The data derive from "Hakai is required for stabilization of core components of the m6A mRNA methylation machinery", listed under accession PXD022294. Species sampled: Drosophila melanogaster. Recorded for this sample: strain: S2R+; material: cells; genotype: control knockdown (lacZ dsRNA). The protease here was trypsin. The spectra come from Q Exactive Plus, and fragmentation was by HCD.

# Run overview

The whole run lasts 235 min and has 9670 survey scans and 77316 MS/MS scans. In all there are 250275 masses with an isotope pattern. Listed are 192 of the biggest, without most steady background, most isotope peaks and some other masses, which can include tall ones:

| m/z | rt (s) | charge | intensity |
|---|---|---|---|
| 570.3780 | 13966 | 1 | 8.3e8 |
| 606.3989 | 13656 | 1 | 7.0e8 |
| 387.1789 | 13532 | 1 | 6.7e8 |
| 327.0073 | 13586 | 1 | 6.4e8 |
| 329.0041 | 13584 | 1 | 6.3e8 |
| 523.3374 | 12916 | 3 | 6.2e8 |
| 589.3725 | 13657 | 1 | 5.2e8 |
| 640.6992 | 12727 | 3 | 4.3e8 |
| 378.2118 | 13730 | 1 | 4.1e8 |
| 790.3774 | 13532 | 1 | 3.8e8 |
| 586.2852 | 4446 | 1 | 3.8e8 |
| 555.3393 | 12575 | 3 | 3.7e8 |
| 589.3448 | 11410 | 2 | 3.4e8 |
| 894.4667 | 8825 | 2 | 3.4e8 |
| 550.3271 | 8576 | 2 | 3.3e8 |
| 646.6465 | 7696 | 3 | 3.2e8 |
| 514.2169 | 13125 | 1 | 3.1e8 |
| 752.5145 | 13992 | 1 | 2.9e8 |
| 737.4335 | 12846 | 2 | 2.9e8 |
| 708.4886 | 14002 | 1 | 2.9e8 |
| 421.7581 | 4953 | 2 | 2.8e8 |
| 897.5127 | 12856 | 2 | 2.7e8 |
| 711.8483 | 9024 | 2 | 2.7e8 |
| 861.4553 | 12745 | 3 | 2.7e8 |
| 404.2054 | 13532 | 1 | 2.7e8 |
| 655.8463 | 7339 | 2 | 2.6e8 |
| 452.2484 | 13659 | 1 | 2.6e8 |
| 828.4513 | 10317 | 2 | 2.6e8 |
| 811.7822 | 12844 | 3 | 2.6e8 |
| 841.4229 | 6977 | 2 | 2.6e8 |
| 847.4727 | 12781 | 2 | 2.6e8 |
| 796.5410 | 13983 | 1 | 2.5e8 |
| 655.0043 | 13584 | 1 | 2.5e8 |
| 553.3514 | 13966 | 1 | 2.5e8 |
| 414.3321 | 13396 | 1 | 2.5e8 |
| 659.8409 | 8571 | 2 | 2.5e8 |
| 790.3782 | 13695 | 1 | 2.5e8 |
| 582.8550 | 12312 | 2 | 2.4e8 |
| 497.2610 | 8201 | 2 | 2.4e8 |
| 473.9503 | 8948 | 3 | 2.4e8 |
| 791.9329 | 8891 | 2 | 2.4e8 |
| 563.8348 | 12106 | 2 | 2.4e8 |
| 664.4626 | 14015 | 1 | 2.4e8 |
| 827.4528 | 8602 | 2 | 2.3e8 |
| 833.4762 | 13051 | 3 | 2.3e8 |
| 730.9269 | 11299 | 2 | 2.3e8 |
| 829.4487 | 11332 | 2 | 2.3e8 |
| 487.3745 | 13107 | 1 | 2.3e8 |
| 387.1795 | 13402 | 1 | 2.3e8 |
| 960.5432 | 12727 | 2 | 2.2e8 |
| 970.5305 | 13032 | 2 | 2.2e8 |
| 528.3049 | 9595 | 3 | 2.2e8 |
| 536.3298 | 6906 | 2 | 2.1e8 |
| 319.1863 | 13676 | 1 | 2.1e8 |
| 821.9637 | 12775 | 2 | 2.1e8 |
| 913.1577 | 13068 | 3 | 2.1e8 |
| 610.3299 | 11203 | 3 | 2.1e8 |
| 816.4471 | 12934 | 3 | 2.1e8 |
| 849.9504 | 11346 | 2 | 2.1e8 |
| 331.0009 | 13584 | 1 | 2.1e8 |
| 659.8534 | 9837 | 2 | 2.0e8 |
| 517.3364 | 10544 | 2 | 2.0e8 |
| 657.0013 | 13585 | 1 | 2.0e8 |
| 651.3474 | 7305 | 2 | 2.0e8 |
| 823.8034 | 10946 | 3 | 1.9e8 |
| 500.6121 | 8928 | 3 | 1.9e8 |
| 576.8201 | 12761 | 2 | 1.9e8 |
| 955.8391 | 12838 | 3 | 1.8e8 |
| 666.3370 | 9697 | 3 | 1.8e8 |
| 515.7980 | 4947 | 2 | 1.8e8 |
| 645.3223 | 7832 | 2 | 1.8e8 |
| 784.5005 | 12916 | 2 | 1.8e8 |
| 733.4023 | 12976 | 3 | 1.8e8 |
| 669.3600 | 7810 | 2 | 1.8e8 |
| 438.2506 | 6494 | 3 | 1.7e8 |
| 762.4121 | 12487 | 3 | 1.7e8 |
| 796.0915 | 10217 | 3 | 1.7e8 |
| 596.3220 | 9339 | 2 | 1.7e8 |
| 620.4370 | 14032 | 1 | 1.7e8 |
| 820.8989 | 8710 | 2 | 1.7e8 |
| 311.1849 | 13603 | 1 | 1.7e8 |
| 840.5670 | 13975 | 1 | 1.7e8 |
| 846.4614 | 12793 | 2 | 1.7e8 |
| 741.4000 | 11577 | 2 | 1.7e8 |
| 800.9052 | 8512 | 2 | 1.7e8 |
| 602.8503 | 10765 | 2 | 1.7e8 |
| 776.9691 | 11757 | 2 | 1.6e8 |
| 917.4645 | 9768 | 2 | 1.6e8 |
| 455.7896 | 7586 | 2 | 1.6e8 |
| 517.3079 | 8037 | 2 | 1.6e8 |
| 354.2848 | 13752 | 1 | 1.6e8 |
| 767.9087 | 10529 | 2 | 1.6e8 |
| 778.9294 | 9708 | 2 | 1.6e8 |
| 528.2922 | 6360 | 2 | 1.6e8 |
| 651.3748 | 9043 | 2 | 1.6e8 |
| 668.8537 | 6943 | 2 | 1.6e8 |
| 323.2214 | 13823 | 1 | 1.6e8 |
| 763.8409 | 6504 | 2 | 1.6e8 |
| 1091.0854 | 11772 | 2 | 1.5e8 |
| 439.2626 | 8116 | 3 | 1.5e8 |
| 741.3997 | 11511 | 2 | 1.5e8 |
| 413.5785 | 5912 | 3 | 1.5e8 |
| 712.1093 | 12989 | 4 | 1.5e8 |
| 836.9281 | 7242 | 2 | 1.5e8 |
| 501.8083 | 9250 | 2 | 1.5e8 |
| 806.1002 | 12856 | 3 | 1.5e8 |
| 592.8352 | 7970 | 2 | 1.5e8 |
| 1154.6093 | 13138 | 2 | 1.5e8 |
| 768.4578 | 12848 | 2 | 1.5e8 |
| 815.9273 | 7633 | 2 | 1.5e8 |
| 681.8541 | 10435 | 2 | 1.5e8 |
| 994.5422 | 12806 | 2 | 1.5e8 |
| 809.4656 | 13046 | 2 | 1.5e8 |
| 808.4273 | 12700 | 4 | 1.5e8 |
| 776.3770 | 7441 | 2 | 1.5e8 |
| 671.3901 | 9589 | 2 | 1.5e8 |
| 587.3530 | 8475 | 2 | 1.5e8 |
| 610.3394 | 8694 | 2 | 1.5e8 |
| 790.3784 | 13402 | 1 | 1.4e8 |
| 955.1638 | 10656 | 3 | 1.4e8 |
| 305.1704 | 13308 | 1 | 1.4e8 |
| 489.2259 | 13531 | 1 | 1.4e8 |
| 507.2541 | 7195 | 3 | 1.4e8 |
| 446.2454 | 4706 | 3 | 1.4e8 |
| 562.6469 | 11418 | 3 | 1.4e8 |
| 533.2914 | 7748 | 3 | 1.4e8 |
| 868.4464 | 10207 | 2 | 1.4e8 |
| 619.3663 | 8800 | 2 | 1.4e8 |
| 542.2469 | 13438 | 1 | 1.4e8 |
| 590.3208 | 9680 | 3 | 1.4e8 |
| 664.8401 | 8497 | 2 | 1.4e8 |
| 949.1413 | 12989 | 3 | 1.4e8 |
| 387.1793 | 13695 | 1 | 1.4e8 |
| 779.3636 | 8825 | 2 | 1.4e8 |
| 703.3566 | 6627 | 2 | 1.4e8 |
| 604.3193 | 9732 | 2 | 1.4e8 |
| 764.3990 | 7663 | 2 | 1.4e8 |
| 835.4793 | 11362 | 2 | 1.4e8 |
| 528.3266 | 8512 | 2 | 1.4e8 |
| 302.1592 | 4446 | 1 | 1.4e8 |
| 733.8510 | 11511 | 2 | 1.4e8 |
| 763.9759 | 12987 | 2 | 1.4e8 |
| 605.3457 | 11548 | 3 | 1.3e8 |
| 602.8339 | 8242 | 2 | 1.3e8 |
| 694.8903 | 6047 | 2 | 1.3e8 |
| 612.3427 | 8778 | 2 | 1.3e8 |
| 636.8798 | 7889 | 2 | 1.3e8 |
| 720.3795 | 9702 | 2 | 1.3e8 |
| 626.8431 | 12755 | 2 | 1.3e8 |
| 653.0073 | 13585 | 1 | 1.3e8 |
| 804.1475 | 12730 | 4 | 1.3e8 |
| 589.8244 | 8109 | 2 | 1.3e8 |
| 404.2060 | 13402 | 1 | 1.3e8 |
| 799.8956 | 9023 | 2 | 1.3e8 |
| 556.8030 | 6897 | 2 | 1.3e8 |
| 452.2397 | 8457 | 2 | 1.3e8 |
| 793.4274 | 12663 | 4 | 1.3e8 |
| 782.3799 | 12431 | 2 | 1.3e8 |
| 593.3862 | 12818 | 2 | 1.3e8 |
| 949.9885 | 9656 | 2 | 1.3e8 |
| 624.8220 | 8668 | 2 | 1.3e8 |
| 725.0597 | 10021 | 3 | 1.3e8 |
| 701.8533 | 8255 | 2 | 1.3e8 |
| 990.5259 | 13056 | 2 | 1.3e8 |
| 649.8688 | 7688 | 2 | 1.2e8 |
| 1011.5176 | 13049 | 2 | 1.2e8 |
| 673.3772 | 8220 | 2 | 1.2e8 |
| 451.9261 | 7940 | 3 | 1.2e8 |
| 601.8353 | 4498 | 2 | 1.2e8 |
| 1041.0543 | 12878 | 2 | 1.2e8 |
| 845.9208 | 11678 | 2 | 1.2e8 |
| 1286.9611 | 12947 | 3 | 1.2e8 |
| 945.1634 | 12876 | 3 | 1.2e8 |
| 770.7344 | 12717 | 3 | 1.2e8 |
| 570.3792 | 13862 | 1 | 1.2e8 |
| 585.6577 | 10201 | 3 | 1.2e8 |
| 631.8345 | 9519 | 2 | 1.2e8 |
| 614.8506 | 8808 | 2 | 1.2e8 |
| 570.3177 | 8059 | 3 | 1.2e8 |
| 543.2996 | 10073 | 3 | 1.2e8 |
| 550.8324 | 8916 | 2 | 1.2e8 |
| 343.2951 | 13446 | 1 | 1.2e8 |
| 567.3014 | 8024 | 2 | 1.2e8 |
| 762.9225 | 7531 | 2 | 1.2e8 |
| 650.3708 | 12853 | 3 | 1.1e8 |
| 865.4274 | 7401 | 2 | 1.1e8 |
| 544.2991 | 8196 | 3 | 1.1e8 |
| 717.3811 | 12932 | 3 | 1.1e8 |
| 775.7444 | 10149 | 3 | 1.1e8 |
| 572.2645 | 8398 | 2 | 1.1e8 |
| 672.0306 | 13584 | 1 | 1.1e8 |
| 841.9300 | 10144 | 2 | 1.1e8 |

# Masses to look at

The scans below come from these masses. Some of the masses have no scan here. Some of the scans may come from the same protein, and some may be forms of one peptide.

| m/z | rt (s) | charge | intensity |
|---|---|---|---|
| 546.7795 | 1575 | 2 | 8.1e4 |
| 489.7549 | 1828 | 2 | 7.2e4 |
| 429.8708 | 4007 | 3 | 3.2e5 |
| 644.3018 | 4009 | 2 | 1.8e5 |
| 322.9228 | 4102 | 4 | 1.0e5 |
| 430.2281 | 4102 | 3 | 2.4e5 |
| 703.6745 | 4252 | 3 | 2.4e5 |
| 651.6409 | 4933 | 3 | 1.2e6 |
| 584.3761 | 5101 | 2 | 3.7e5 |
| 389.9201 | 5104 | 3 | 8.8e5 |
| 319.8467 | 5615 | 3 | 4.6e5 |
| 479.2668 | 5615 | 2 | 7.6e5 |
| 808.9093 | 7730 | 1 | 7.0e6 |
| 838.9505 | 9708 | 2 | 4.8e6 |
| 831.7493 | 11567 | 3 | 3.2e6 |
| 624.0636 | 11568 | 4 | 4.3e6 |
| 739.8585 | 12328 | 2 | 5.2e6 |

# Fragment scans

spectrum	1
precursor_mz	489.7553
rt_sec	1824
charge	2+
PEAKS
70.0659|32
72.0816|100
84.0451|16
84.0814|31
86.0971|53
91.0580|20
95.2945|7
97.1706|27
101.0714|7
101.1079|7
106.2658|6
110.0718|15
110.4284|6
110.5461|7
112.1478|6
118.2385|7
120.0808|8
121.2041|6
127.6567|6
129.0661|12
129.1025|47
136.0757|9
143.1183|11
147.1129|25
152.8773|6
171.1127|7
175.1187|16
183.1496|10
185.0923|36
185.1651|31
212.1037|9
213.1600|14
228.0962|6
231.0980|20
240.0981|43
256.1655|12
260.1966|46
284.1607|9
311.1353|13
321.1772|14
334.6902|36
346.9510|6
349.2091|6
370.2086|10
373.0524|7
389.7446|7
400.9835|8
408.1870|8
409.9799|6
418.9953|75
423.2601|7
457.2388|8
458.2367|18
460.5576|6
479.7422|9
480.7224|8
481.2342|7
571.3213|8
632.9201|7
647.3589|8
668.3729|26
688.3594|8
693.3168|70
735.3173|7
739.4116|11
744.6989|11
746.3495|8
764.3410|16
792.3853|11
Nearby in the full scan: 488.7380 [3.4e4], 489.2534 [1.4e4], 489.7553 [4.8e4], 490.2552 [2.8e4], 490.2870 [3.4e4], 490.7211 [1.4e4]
Proposed peptide: (pyro)-QQAPLHSSK (confidence 0.99)
Peaks accounted for:
m/z 86.10: imm. L/I
m/z 129.10: y1-H2O
m/z 240.10: b2
m/z 334.69: y6 2+
m/z 70.07: imm. P
m/z 84.08: imm. K-NH3
m/z 668.37: y6
m/z 147.11: y1
m/z 458.24: y4
m/z 84.05: a1
m/z 110.07: imm. H
m/z 321.18: y3
m/z 311.14: b3
m/z 739.41: y7
m/z 370.21: y7 2+
m/z 212.10: a2
m/z 571.32: y5
m/z 408.19: b4
m/z 101.11: imm. K
m/z 101.07: imm. Q

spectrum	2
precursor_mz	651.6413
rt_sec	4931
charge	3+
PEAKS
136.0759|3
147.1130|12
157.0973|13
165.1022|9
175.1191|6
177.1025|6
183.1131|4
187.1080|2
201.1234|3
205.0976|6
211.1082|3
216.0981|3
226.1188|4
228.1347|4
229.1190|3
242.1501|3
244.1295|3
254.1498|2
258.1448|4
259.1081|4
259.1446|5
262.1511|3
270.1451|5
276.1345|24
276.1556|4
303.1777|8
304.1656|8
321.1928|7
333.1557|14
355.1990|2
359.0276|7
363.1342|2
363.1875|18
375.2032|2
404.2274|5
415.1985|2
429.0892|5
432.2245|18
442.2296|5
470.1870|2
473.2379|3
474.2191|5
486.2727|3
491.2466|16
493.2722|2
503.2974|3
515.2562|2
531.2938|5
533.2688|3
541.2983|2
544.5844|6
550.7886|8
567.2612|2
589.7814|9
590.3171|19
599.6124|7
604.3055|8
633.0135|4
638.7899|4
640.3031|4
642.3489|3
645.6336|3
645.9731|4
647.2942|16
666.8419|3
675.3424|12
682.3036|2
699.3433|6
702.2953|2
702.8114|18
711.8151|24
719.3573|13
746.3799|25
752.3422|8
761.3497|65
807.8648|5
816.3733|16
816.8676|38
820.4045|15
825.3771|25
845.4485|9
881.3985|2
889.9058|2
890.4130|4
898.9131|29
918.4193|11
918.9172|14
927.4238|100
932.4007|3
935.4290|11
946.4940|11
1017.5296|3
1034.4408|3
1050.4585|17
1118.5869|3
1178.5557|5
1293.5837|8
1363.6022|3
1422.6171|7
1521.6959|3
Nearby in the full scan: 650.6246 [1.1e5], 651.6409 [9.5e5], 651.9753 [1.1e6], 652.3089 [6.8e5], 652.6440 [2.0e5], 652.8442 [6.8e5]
Proposed peptide: VGFQVEDKDDTEVQSEK (confidence 0.99)
Peaks accounted for:
m/z 927.42: y16 2+
m/z 761.35: y13 2+
m/z 816.87: y14-NH3 2+
m/z 898.91: y15 2+
m/z 825.38: y14 2+
m/z 276.13: int FQ
m/z 711.82: y12 2+
m/z 590.32: y5
m/z 702.81: y12-H2O 2+
m/z 363.19: y3
m/z 432.22: b4
m/z 1050.46: y9
m/z 491.25: y4
m/z 816.37: y14-H2O 2+
m/z 647.29: y11 2+
m/z 820.40: y7
m/z 333.16: int GFQ
m/z 918.92: y16-NH3 2+
m/z 157.10: b2
m/z 719.36: y6
m/z 147.11: y1
m/z 935.43: y8
m/z 589.78: y10 2+
m/z 304.17: b3
m/z 752.34: y13-H2O 2+
m/z 1293.58: y11
m/z 599.61: y15 3+
m/z 1422.62: y12
m/z 177.10: int GF-CO
m/z 205.10: int GF
m/z 404.23: a4
m/z 474.22: y4-NH3
m/z 531.29: b5
m/z 1178.56: y10
m/z 228.13: int QV
m/z 258.14: y2-H2O
m/z 645.97: prec-H2O 3+ iso1
m/z 276.16: y2
m/z 890.41: y15-H2O 2+ iso1
m/z 216.10: int QS
m/z 201.12: int VE-CO
m/z 1363.60: b12
m/z 473.24: y4-H2O
m/z 244.13: int DK
m/z 645.63: prec-H2O 3+
m/z 229.12: int VE
m/z 211.11: int VE-H2O
m/z 1521.70: y13
m/z 503.30: a5
m/z 567.26: b10 2+
m/z 375.20: int FQV
m/z 415.20: b4-NH3
m/z 682.30: b12 2+
m/z 889.91: y15-H2O 2+

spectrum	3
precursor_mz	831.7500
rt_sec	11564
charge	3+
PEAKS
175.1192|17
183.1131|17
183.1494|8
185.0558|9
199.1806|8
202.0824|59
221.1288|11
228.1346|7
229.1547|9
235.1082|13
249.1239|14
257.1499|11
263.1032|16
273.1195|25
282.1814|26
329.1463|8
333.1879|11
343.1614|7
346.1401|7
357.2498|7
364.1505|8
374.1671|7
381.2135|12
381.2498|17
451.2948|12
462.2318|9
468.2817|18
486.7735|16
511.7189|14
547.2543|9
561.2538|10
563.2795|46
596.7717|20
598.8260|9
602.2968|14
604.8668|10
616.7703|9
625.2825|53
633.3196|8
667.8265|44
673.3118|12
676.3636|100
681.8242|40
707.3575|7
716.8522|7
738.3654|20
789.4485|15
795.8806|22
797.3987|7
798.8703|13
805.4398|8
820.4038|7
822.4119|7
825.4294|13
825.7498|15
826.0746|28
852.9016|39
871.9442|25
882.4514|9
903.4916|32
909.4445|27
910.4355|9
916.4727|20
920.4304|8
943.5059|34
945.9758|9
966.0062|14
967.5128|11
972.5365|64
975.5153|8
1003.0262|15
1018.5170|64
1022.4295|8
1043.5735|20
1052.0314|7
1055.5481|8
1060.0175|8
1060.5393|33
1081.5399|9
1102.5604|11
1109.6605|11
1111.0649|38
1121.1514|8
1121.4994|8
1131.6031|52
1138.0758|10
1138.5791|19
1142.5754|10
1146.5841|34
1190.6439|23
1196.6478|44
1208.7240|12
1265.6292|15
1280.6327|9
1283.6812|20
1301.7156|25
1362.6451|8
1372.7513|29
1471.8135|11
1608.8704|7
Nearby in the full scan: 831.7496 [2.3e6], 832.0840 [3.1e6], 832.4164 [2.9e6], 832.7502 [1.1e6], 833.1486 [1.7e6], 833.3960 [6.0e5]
Proposed peptide: SNATDATSHHVAGIIDNIITEASR (confidence 0.99)
Peaks accounted for:
m/z 676.36: y6
m/z 1018.52: y9
m/z 202.08: b2
m/z 625.28: b13 2+
m/z 1131.60: y10
m/z 563.28: y5
m/z 681.82: b14 2+
m/z 852.90: b17 2+
m/z 1111.06: y21 2+
m/z 1146.58: y22 2+
m/z 1060.54: y20 2+
m/z 903.49: y8
m/z 1372.75: y13
m/z 826.07: prec-NH3 3+
m/z 909.44: b18 2+
m/z 273.12: b3
m/z 1301.72: y12
m/z 795.88: b16 2+
m/z 596.77: b12 2+
m/z 738.37: b15 2+
m/z 1138.58: y22-NH3 2+ iso1
m/z 175.12: y1
m/z 1003.03: y19 2+
m/z 789.45: y7
m/z 825.75: prec-H2O 3+
m/z 511.72: b10 2+
m/z 673.31: b14-NH3 2+
m/z 1471.81: y14
m/z 333.19: y3
m/z 967.51: y18 2+
m/z 1102.56: y21-NH3 2+
m/z 561.25: b11 2+
m/z 1138.08: y22-NH3 2+
m/z 462.23: y4
m/z 616.77: b13-NH3 2+
m/z 185.06: b2-NH3
m/z 1362.65: b14
m/z 1022.43: b10
m/z 1121.50: b11
m/z 1052.03: y20-NH3 2+
m/z 228.13: int NI
m/z 374.17: b4
m/z 1608.87: y15
m/z 343.16: int IDN

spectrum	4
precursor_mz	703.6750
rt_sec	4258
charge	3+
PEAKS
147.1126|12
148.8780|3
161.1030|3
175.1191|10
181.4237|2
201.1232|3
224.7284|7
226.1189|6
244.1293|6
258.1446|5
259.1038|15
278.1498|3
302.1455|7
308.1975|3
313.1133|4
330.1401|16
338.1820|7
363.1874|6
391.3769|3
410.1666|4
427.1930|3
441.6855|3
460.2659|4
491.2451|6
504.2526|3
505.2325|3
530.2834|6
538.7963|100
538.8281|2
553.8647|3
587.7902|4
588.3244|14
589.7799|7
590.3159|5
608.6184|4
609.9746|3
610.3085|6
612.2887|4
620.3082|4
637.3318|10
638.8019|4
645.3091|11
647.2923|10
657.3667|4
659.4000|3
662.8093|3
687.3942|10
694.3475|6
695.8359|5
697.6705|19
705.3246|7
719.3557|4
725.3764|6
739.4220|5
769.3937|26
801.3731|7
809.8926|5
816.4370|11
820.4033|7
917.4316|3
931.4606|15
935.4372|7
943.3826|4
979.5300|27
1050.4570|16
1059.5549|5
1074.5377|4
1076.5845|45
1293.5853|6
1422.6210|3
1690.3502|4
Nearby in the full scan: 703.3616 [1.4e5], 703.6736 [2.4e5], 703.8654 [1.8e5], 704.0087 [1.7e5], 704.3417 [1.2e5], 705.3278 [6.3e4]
Against scan 2, this peptide measures about 156.10 Da heavier. Shared peaks include scan 2's y6, y7, y8, y9, y10 2+, y11, y11 2+ and y12. Shifted by that mass, divided by the ion's charge: scan 2's b3 to 460.27 (b4 here), b4 to 588.32 (b5 here), b5 to 687.39 (b6 here), b10 2+ to 645.31 (b11 2+ here).
Proposed peptide: RVGFQVEDKDDTEVQSEK (confidence 0.99)
Peaks accounted for:
m/z 697.67: prec-H2O 3+
m/z 1050.46: y9
m/z 931.46: b8
m/z 588.32: b5
m/z 147.11: y1
m/z 816.44: b7
m/z 645.31: b11 2+
m/z 687.39: b6
m/z 647.29: y11 2+
m/z 589.78: y10 2+
m/z 935.44: y8
m/z 801.37: b14-NH3 2+
m/z 820.40: y7
m/z 530.28: b9 2+
m/z 491.25: y4
m/z 363.19: y3
m/z 1293.59: y11
m/z 695.84: b12 2+
m/z 590.32: y5
m/z 1059.55: b9
m/z 258.14: y2-H2O
m/z 809.89: b14 2+
m/z 719.36: y6
m/z 587.79: b10 2+
m/z 460.27: b4
m/z 917.43: b16 2+
m/z 1422.62: y12
m/z 659.40: a6
Likely also present: SGNAPPLPTRPANN/2 at m/z 703.36, with b3 259.10, b4 330.14, b5 427.19, b7 637.33, y7 769.39, y9 979.53, y10 1076.58

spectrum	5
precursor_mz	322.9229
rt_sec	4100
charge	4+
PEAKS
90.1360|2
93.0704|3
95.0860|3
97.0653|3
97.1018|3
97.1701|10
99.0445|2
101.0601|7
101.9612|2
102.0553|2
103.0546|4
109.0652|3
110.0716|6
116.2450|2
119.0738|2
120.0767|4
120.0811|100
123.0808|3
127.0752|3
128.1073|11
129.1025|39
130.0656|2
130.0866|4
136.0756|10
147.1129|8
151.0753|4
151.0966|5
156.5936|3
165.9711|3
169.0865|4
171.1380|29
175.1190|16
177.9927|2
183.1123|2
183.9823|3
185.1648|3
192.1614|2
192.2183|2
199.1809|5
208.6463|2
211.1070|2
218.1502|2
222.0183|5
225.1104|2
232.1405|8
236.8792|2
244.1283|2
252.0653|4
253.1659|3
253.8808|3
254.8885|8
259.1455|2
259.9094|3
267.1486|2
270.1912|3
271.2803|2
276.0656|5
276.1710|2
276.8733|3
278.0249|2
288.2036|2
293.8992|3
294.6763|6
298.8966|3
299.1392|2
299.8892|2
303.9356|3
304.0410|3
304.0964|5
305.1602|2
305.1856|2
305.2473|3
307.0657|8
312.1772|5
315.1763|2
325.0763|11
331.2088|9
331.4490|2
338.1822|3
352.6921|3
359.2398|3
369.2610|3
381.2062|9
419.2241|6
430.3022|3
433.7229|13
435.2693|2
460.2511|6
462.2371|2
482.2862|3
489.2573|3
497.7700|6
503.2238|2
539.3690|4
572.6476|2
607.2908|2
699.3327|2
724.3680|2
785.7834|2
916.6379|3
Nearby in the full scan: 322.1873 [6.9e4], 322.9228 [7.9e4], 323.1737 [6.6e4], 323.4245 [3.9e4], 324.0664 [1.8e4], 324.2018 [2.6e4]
Proposed peptide: FFKYDKEVGR (confidence 0.99)
Peaks accounted for:
m/z 120.08: imm. F
m/z 175.12: y1
m/z 433.72: y7 2+
m/z 136.08: imm. Y
m/z 381.21: y9 3+
m/z 331.21: y3
m/z 232.14: y2
m/z 497.77: y8 2+
m/z 294.68: y5 2+
m/z 460.25: y4
m/z 489.26: y8-NH3 2+
m/z 102.06: imm. E
m/z 267.15: a2

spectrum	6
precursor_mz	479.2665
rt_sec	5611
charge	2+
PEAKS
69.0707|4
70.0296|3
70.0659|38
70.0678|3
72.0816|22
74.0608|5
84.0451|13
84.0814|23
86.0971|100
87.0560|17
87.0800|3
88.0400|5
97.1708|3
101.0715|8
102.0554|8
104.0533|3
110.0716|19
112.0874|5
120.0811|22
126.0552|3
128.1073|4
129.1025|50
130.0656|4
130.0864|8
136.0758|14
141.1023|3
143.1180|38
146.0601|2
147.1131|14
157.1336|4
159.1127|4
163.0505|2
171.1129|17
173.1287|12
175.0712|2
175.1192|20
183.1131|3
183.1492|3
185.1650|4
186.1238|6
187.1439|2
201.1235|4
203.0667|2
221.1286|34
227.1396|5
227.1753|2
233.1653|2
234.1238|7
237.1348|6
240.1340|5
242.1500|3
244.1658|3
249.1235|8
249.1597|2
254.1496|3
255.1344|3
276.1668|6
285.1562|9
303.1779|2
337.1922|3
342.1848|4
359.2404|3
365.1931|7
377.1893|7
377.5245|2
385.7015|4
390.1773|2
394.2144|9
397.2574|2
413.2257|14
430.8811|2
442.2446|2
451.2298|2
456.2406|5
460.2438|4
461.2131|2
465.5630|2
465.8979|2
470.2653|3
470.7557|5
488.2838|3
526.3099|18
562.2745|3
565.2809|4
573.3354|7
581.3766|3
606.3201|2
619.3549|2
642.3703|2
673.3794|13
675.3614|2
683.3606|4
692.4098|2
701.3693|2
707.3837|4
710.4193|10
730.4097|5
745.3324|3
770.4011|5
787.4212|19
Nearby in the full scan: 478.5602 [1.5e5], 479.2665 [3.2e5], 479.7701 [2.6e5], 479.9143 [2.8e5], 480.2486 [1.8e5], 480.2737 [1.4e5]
Proposed peptide: GLNFLHTR (confidence 0.99)
Peaks accounted for:
m/z 86.10: imm. L/I
m/z 143.12: a2
m/z 120.08: imm. F
m/z 175.12: y1
m/z 110.07: imm. H
m/z 787.42: y6
m/z 526.31: y4
m/z 171.11: b2
m/z 87.06: imm. N
m/z 413.23: y3
m/z 673.38: y5
m/z 394.21: y6 2+
m/z 285.16: b3
m/z 276.17: y2
m/z 74.06: imm. T
m/z 112.09: imm. R-NH3
m/z 470.76: prec-NH3 2+
m/z 770.40: y6-NH3
m/z 385.70: y6-NH3 2+
m/z 488.28: int LNFL
m/z 337.19: y5 2+
m/z 470.27: prec-H2O 2+
m/z 442.24: y7-NH3 2+

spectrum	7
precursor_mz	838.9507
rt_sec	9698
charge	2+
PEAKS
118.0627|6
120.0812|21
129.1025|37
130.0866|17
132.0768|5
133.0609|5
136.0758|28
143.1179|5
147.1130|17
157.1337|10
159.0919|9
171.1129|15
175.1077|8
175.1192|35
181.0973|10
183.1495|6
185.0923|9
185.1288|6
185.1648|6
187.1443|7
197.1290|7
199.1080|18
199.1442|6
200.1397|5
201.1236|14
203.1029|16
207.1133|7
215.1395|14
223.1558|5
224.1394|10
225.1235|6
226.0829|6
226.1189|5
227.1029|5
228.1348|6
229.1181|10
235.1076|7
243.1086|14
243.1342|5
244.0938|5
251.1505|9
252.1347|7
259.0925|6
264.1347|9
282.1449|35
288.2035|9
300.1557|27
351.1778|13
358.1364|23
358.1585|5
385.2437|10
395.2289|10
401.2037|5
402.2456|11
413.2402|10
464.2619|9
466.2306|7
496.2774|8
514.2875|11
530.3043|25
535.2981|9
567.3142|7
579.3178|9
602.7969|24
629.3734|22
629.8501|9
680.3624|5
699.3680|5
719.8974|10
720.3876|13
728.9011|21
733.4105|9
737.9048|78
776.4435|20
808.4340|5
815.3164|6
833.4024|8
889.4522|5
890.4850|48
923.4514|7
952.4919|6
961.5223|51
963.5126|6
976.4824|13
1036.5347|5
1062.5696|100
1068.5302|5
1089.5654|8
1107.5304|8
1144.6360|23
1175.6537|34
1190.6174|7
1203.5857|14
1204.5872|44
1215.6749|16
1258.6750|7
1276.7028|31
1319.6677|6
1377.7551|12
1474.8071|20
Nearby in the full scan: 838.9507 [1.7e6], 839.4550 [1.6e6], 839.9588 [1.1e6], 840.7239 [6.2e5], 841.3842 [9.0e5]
Proposed peptide: TTPTTLTANFVQNIR (confidence 0.99)
Peaks accounted for:
m/z 1062.57: y9
m/z 737.90: y13 2+
m/z 961.52: y8
m/z 890.49: y7
m/z 282.14: b3-H2O
m/z 175.12: y1
m/z 1175.65: y10
m/z 1276.70: y11
m/z 300.16: b3
m/z 530.30: y4
m/z 629.37: y5
m/z 120.08: imm. F
m/z 728.90: y13-H2O 2+
m/z 1474.81: y13
m/z 776.44: y6
m/z 199.11: int TP
m/z 203.10: b2
m/z 171.11: int TP-CO
m/z 243.11: int QN
m/z 215.14: int TL
m/z 1377.76: y12
m/z 402.25: y3
m/z 514.29: int PTTLT
m/z 181.10: int TP-H2O
m/z 413.24: int PTTL
m/z 629.85: y11-H2O 2+
m/z 288.20: y2
m/z 185.09: b2-H2O
m/z 175.11: a2
m/z 187.14: int TL-CO
m/z 197.13: int TL-H2O
m/z 228.13: int VQ
m/z 200.14: int VQ-CO
m/z 401.20: b4

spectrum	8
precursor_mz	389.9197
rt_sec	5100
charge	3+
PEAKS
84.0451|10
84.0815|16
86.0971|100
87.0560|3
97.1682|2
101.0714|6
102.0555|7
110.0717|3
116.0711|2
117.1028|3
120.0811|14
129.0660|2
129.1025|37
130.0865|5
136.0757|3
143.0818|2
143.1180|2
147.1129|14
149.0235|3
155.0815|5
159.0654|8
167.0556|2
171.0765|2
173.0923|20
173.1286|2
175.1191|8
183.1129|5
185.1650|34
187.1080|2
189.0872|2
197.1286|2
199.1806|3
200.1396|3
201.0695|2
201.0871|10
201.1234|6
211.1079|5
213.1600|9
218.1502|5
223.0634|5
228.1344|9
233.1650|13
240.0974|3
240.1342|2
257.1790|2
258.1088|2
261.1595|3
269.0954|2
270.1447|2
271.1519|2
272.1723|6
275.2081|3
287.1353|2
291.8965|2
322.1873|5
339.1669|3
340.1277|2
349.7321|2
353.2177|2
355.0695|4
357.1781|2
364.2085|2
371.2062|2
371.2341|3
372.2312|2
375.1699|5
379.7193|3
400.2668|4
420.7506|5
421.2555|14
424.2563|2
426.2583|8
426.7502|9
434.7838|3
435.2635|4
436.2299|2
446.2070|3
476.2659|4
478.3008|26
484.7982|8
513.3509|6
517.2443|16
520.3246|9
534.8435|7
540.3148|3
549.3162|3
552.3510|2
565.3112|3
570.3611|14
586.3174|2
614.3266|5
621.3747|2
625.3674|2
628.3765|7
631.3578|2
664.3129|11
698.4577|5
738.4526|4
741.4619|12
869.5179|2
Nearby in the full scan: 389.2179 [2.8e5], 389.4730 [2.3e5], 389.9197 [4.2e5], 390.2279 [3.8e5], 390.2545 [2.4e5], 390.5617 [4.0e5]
Proposed peptide: VISGIKPAALAK (confidence 0.99)
Peaks accounted for:
m/z 86.10: imm. L/I
m/z 129.10: y1-H2O
m/z 185.17: a2
m/z 478.30: y10 2+
m/z 84.08: imm. K-NH3
m/z 147.11: y1
m/z 570.36: y6
m/z 213.16: b2
m/z 534.84: y11 2+
m/z 201.12: y2-NH3
m/z 130.09: y1-NH3
m/z 218.15: y2
m/z 698.46: y7
m/z 434.78: y9 2+
m/z 200.14: y2-H2O
m/z 240.13: int PAA
m/z 424.26: int PAALA
m/z 353.22: int PAAL
m/z 349.73: y7 2+
Likely also present: AEVQLDIKPR/3 at m/z 390.23, with y1 175.12, b2 201.09, y2 272.17, y3 400.27, y4 513.35, y5 628.38, y6 741.46, y7 869.52

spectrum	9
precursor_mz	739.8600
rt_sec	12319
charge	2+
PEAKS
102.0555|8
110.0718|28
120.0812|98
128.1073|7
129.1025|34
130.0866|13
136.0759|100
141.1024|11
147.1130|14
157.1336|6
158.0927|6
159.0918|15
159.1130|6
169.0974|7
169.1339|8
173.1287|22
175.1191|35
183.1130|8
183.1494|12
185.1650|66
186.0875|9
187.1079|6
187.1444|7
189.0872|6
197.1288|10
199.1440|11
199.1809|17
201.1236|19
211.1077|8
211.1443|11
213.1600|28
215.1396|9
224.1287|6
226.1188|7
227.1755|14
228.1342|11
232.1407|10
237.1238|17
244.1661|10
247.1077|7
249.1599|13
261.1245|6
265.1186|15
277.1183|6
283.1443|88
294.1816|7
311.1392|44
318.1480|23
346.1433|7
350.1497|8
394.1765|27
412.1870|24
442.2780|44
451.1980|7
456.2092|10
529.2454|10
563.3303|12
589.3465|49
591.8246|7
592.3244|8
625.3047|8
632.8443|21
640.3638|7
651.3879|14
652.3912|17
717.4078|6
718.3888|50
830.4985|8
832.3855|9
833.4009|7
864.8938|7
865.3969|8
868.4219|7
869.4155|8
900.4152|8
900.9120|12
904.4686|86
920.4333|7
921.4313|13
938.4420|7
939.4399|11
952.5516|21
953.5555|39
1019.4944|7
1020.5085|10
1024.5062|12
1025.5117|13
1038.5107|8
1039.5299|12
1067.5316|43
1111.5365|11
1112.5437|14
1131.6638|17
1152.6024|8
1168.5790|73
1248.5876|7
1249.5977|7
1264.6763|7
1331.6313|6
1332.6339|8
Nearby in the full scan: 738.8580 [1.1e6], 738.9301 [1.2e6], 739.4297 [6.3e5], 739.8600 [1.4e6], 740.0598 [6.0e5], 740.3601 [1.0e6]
Proposed peptide: FYTYWEFPIGR (confidence 0.99)
Peaks accounted for:
m/z 136.08: imm. Y
m/z 120.08: imm. F
m/z 283.14: a2
m/z 904.47: y7
m/z 1168.58: y9
m/z 718.39: y6
m/z 589.35: y5
m/z 311.14: b2
m/z 442.28: y4
m/z 1067.53: y8
m/z 175.12: y1
m/z 394.18: b3-H2O
m/z 412.19: b3
m/z 237.12: int YT-CO
m/z 265.12: int YT
m/z 159.09: imm. W
m/z 183.15: int PI-CO
m/z 211.14: int PI
m/z 232.14: y2
m/z 1332.63: y10 iso1
m/z 350.15: int YW
m/z 102.06: imm. E
m/z 247.11: int YT-H2O
m/z 451.20: int TYW
m/z 1331.63: y10
m/z 277.12: int EF
m/z 158.09: y1-NH3

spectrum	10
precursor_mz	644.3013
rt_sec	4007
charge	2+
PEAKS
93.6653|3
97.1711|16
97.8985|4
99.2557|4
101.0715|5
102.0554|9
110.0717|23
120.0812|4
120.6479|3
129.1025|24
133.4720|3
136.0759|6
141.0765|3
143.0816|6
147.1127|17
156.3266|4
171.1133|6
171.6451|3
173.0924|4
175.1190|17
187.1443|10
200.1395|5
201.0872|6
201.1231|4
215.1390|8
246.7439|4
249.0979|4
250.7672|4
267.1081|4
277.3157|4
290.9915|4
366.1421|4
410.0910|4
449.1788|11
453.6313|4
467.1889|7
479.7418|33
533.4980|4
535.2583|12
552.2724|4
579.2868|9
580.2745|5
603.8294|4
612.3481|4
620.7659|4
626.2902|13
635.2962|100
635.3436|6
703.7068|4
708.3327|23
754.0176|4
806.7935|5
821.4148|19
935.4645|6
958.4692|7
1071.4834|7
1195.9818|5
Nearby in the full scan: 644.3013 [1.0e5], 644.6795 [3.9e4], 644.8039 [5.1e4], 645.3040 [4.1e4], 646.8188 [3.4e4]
Proposed peptide: EAEHLEEQFR (confidence 0.99)
Peaks accounted for:
m/z 635.30: prec-H2O 2+
m/z 479.74: y7 2+
m/z 110.07: imm. H
m/z 708.33: y5
m/z 821.41: y6
m/z 175.12: y1
m/z 535.26: y8-H2O 2+
m/z 449.18: b4-H2O
m/z 102.06: a1
m/z 579.29: y4
m/z 467.19: b4
m/z 958.47: y7
m/z 201.09: b2
m/z 580.27: b5
m/z 101.07: imm. Q
m/z 120.08: imm. F
m/z 267.11: int EH
m/z 249.10: int EH-H2O
m/z 173.09: a2

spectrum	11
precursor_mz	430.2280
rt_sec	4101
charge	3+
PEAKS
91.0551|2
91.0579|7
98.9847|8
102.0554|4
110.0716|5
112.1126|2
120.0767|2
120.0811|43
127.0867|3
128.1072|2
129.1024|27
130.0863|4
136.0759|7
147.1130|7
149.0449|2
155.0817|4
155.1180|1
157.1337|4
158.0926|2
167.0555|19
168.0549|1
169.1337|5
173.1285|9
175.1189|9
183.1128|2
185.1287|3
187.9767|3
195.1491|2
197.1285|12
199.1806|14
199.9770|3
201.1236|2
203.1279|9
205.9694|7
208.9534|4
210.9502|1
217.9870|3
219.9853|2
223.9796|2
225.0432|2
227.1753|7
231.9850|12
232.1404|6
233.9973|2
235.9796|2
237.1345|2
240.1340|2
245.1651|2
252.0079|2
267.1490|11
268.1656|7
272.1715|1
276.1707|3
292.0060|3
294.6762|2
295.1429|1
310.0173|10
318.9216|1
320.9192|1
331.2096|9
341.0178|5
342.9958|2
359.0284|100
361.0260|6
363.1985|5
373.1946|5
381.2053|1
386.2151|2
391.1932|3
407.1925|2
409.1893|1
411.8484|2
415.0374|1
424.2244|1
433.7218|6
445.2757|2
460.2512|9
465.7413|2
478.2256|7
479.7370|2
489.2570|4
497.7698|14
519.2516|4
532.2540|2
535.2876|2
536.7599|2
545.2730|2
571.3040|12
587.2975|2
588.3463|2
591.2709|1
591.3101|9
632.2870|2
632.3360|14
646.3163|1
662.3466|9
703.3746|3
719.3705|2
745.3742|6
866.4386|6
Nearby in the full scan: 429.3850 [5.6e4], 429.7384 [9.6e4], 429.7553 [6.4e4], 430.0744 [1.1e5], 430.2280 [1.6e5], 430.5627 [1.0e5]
The same neutral mass as scan 5, at another charge and at about the same time. Recurring here: that scan's y1, y2, y3, y4, y5 2+, y7 2+, y8 2+ and y9 3+.
Proposed peptide: FFKYDKEVGR (confidence 0.99)
Peaks accounted for:
m/z 120.08: imm. F
m/z 497.77: y8 2+
m/z 571.30: y9 2+
m/z 267.15: a2
m/z 175.12: y1
m/z 460.25: y4
m/z 331.21: y3
m/z 136.08: imm. Y
m/z 433.72: y7 2+
m/z 866.44: y7
m/z 232.14: y2
m/z 102.06: imm. E
m/z 489.26: y8-NH3 2+
m/z 703.37: y6
m/z 588.35: y5
m/z 158.09: y1-NH3
m/z 535.29: int KYDK
m/z 407.19: int KYD
m/z 294.68: y5 2+
m/z 479.74: b7 2+
m/z 295.14: b2
m/z 424.22: prec-H2O 3+
m/z 381.21: y9 3+

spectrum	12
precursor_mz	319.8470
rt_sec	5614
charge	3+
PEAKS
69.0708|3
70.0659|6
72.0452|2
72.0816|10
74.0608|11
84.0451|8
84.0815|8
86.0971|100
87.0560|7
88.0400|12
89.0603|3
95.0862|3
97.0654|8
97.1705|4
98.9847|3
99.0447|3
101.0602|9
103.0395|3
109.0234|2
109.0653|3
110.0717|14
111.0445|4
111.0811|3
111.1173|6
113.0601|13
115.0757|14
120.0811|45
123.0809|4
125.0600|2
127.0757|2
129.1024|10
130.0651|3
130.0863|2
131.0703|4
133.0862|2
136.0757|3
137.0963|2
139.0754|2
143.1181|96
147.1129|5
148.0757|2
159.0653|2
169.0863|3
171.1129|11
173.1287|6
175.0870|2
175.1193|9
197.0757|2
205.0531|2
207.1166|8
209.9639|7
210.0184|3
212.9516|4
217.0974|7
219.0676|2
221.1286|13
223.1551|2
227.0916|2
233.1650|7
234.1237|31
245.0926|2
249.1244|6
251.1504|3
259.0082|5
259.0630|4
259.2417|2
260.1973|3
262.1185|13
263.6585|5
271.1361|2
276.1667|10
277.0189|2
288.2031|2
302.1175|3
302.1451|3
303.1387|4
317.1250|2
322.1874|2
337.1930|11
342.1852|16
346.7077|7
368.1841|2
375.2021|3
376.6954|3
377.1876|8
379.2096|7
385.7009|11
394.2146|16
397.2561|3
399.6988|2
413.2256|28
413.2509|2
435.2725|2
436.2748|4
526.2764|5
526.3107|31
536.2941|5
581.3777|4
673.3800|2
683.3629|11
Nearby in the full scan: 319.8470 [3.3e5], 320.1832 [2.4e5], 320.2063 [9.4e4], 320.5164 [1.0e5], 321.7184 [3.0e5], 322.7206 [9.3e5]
The same neutral mass as scan 6, in a different charge state and at about the same time. Shared peaks include scan 6's b2, y1, y2, y3, y4, y5, y5 2+ and y6 2+.
Proposed peptide: GLNFLHTR (confidence 0.99)
Peaks accounted for:
m/z 86.10: imm. L/I
m/z 143.12: a2
m/z 120.08: imm. F
m/z 526.31: y4
m/z 234.12: int NF-CO
m/z 413.23: y3
m/z 394.21: y6 2+
m/z 110.07: imm. H
m/z 262.12: int NF
m/z 171.11: b2
m/z 74.06: imm. T
m/z 337.19: y5 2+
m/z 385.70: y6-NH3 2+
m/z 276.17: y2
m/z 175.12: y1
m/z 207.12: y3 2+
m/z 87.06: imm. N
m/z 263.66: y4 2+
m/z 251.15: int LH
m/z 375.20: int LNF
m/z 223.16: int LH-CO
m/z 673.38: y5

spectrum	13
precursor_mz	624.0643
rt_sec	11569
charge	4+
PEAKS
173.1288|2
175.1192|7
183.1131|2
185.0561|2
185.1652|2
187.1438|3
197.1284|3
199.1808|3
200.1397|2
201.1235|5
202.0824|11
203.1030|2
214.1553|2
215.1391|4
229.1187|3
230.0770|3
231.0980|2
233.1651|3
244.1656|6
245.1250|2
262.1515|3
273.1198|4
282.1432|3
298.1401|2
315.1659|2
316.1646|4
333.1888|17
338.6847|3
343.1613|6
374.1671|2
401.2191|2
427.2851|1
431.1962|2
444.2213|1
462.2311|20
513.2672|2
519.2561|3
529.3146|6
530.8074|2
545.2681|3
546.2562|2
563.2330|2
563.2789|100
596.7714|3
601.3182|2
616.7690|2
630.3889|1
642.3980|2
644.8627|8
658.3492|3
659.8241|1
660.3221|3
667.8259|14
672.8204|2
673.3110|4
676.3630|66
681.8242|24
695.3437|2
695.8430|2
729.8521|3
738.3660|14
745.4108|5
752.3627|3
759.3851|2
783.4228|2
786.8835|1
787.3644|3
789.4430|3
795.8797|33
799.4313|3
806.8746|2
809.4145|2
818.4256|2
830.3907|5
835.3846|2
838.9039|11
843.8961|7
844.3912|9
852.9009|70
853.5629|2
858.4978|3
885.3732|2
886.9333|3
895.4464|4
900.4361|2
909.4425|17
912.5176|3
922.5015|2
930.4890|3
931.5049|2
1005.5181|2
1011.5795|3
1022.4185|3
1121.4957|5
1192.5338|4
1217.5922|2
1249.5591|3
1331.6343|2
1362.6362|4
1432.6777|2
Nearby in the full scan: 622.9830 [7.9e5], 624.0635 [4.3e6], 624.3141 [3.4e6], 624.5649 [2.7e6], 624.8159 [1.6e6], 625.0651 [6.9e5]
The same neutral mass as scan 3, at another charge and at about the same time. Recurring here: that scan's b17 2+, b18 2+, y1, y3, y4, y5, y6 and y7.
Proposed peptide: SNATDATSHHVAGIIDNIITEASR (confidence 0.99)
Peaks accounted for:
m/z 563.28: y5
m/z 852.90: b17 2+
m/z 676.36: y6
m/z 795.88: b16 2+
m/z 681.82: b14 2+
m/z 462.23: y4
m/z 333.19: y3
m/z 909.44: b18 2+
m/z 738.37: b15 2+
m/z 202.08: b2
m/z 844.39: b17-NH3 2+
m/z 175.12: y1
m/z 843.90: b17-H2O 2+
m/z 343.16: int IDN
m/z 1121.50: b11
m/z 201.12: int ID-CO
m/z 673.31: b14-NH3 2+
m/z 273.12: b3
m/z 1192.53: b12
m/z 1362.64: b14
m/z 215.14: int IT
m/z 316.16: y3-NH3
m/z 229.12: int ID
m/z 596.77: b12 2+
m/z 262.15: y2
m/z 282.14: y5 2+
m/z 197.13: int IT-H2O
m/z 789.44: y7
m/z 658.35: y6-H2O
m/z 230.08: int DN
m/z 338.68: y6 2+
m/z 545.27: y5-H2O
m/z 787.36: b16-NH3 2+
m/z 1249.56: b13
m/z 729.85: b15-NH3 2+
m/z 187.14: int IT-CO
m/z 231.10: int TE
m/z 616.77: b13-NH3 2+
m/z 203.10: int TE-CO
m/z 672.82: b14-H2O 2+
m/z 185.06: b2-NH3
m/z 900.44: b18-H2O 2+
m/z 546.26: y5-NH3
m/z 245.13: a3
m/z 374.17: b4
m/z 885.37: b9
m/z 444.22: y4-H2O

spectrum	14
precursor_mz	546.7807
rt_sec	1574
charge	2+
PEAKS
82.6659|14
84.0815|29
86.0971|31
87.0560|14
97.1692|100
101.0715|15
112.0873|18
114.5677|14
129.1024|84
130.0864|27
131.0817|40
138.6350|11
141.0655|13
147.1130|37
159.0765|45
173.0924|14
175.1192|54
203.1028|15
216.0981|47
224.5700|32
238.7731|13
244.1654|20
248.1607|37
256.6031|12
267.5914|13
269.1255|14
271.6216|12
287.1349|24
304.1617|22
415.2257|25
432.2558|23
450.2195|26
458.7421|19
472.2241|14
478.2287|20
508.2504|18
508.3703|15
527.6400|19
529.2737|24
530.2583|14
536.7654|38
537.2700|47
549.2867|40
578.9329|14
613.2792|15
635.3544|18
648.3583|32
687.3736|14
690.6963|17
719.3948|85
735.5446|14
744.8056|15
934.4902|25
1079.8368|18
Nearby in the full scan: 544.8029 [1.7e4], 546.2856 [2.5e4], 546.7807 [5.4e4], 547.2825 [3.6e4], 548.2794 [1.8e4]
Proposed peptide: GTSQAVVSDTK (confidence 0.99)
Peaks accounted for:
m/z 719.39: y7
m/z 129.10: y1-H2O
m/z 159.08: b2
m/z 549.29: y5
m/z 131.08: a2
m/z 248.16: y2
m/z 147.11: y1
m/z 648.36: y6
m/z 84.08: imm. K-NH3
m/z 130.09: y1-NH3
m/z 450.22: y4
m/z 415.23: y8-H2O 2+
m/z 934.49: y9
m/z 287.13: int SQA
m/z 458.74: y9-H2O 2+
m/z 101.07: imm. Q
m/z 269.13: int SQA-H2O
m/z 141.07: b2-H2O

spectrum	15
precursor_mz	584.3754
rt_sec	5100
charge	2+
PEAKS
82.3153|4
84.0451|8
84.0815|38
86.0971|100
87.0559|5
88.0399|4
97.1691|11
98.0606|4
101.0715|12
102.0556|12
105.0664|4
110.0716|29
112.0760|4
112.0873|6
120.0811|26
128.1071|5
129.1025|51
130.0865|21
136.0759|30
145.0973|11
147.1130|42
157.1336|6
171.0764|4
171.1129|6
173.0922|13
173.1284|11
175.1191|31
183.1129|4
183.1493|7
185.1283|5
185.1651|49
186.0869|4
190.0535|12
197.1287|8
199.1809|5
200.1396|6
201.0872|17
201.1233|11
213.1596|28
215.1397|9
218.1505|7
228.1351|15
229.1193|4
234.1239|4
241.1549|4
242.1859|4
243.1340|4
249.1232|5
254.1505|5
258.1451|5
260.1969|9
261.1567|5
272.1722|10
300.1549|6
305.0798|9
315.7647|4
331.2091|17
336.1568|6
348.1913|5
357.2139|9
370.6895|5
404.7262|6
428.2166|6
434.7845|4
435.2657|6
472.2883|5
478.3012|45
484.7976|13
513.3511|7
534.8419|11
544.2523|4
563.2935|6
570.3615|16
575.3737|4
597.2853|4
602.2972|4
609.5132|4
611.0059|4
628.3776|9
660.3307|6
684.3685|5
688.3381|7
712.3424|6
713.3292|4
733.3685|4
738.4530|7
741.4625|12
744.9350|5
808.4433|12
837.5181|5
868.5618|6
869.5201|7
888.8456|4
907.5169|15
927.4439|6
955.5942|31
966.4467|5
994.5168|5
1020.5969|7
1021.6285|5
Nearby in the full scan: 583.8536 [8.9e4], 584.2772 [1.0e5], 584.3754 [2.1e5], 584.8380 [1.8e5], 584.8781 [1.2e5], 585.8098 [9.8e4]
The same neutral mass as scan 8, at another charge and at about the same time. The peaks in common include scan 8's b2, y1, y2, y6, y9 2+, y10 2+ and y11 2+.
Proposed peptide: VISGIKPAALAK (confidence 0.99)
Peaks accounted for:
m/z 86.10: imm. L/I
m/z 129.10: y1-H2O
m/z 185.17: a2
m/z 478.30: y10 2+
m/z 147.11: y1
m/z 84.08: imm. K-NH3
m/z 955.59: y10
m/z 213.16: b2
m/z 130.09: y1-NH3
m/z 570.36: y6
m/z 201.12: y2-NH3
m/z 534.84: y11 2+
m/z 357.21: b4
m/z 218.15: y2
m/z 200.14: y2-H2O
m/z 868.56: y9
m/z 258.15: int ISG
m/z 837.52: b9
m/z 434.78: y9 2+
m/z 575.37: prec-H2O 2+

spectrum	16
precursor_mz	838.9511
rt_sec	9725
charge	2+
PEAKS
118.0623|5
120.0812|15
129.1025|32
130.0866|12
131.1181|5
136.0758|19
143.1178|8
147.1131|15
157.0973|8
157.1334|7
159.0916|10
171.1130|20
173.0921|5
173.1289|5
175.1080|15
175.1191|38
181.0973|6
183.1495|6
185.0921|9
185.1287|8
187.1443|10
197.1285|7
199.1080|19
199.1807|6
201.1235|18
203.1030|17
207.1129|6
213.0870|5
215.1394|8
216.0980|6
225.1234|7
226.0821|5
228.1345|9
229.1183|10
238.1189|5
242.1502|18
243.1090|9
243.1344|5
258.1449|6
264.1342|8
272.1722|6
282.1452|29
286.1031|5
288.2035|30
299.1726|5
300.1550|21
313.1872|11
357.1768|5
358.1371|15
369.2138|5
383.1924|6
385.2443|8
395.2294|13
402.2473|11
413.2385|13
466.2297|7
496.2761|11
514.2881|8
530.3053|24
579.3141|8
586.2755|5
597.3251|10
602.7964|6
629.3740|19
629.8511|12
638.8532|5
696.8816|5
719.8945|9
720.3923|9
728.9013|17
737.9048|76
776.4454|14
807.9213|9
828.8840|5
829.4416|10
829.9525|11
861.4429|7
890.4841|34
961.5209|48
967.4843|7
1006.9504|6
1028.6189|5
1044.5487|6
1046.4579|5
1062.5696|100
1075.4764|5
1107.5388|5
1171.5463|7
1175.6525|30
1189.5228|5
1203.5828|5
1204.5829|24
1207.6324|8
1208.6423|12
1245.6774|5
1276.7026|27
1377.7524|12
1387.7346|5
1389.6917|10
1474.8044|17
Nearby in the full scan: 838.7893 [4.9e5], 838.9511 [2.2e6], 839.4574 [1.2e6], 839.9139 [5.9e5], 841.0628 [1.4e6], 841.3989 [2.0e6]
The same precursor as scan 7 and at about the same time. Shared peaks include scan 7's y7, y8, y9, y10, y11, y12, y13 and y13 2+.
Proposed peptide: TTPTTLTANFVQNIR (confidence 0.99)
Peaks accounted for:
m/z 1062.57: y9
m/z 737.90: y13 2+
m/z 961.52: y8
m/z 175.12: y1
m/z 890.48: y7
m/z 288.20: y2
m/z 1175.65: y10
m/z 282.15: b3-H2O
m/z 1276.70: y11
m/z 530.31: y4
m/z 300.16: b3
m/z 171.11: int TP-CO
m/z 629.37: y5
m/z 199.11: int TP
m/z 728.90: y13-H2O 2+
m/z 203.10: b2
m/z 1474.80: y13
m/z 175.11: a2
m/z 120.08: imm. F
m/z 776.45: y6
m/z 413.24: int PTTL
m/z 629.85: y11-H2O 2+
m/z 1377.75: y12
m/z 829.95: prec-H2O 2+
m/z 402.25: y3
m/z 187.14: int TL-CO
m/z 1389.69: b13
m/z 597.33: b6-H2O
m/z 228.13: int VQ
m/z 185.09: b2-H2O
m/z 243.11: int QN
m/z 215.14: int TL
m/z 514.29: int PTTLT
m/z 197.13: int TL-H2O
m/z 383.19: b4-H2O
m/z 181.10: int TP-H2O
m/z 638.85: y11 2+
m/z 173.09: int TA

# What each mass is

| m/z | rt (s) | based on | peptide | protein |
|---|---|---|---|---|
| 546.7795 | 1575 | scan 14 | GTSQAVVSDTK | Wnk |
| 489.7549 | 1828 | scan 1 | (pyro)-QQAPLHSSK | Wnk |
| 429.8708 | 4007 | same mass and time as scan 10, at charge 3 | EAEHLEEQFR | Wnk |
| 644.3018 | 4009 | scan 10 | EAEHLEEQFR | Wnk |
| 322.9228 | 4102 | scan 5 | FFKYDKEVGR | Wnk |
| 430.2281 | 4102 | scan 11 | FFKYDKEVGR | Wnk |
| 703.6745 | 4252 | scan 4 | RVGFQVEDKDDTEVQSEK | Wnk |
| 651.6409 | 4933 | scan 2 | VGFQVEDKDDTEVQSEK | Wnk |
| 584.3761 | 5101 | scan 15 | VISGIKPAALAK | Wnk |
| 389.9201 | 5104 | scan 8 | VISGIKPAALAK | Wnk |
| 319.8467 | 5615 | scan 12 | GLNFLHTR | Wnk |
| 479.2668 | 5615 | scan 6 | GLNFLHTR | Wnk |
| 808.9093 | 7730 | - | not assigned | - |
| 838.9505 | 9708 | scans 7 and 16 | TTPTTLTANFVQNIR | Wnk |
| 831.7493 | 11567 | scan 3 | SNATDATSHHVAGIIDNIITEASR | Wnk |
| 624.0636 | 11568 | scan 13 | SNATDATSHHVAGIIDNIITEASR | Wnk |
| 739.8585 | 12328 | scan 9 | FYTYWEFPIGR | Wnk |

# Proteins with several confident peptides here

- Scans 1, 2, 3, 4, 5, 6, 7, 8, 9, 10, 11, 12, 13, 14, 15 and 16: 11 peptides of Serine/threonine-protein kinase Wnk (Wnk, M9PGC5). These scans cover residues 229-239, 258-281, 320-329, 334-357, 382-399, 470-479, 533-543, 584-591 and 685-696 of its 2462 residues.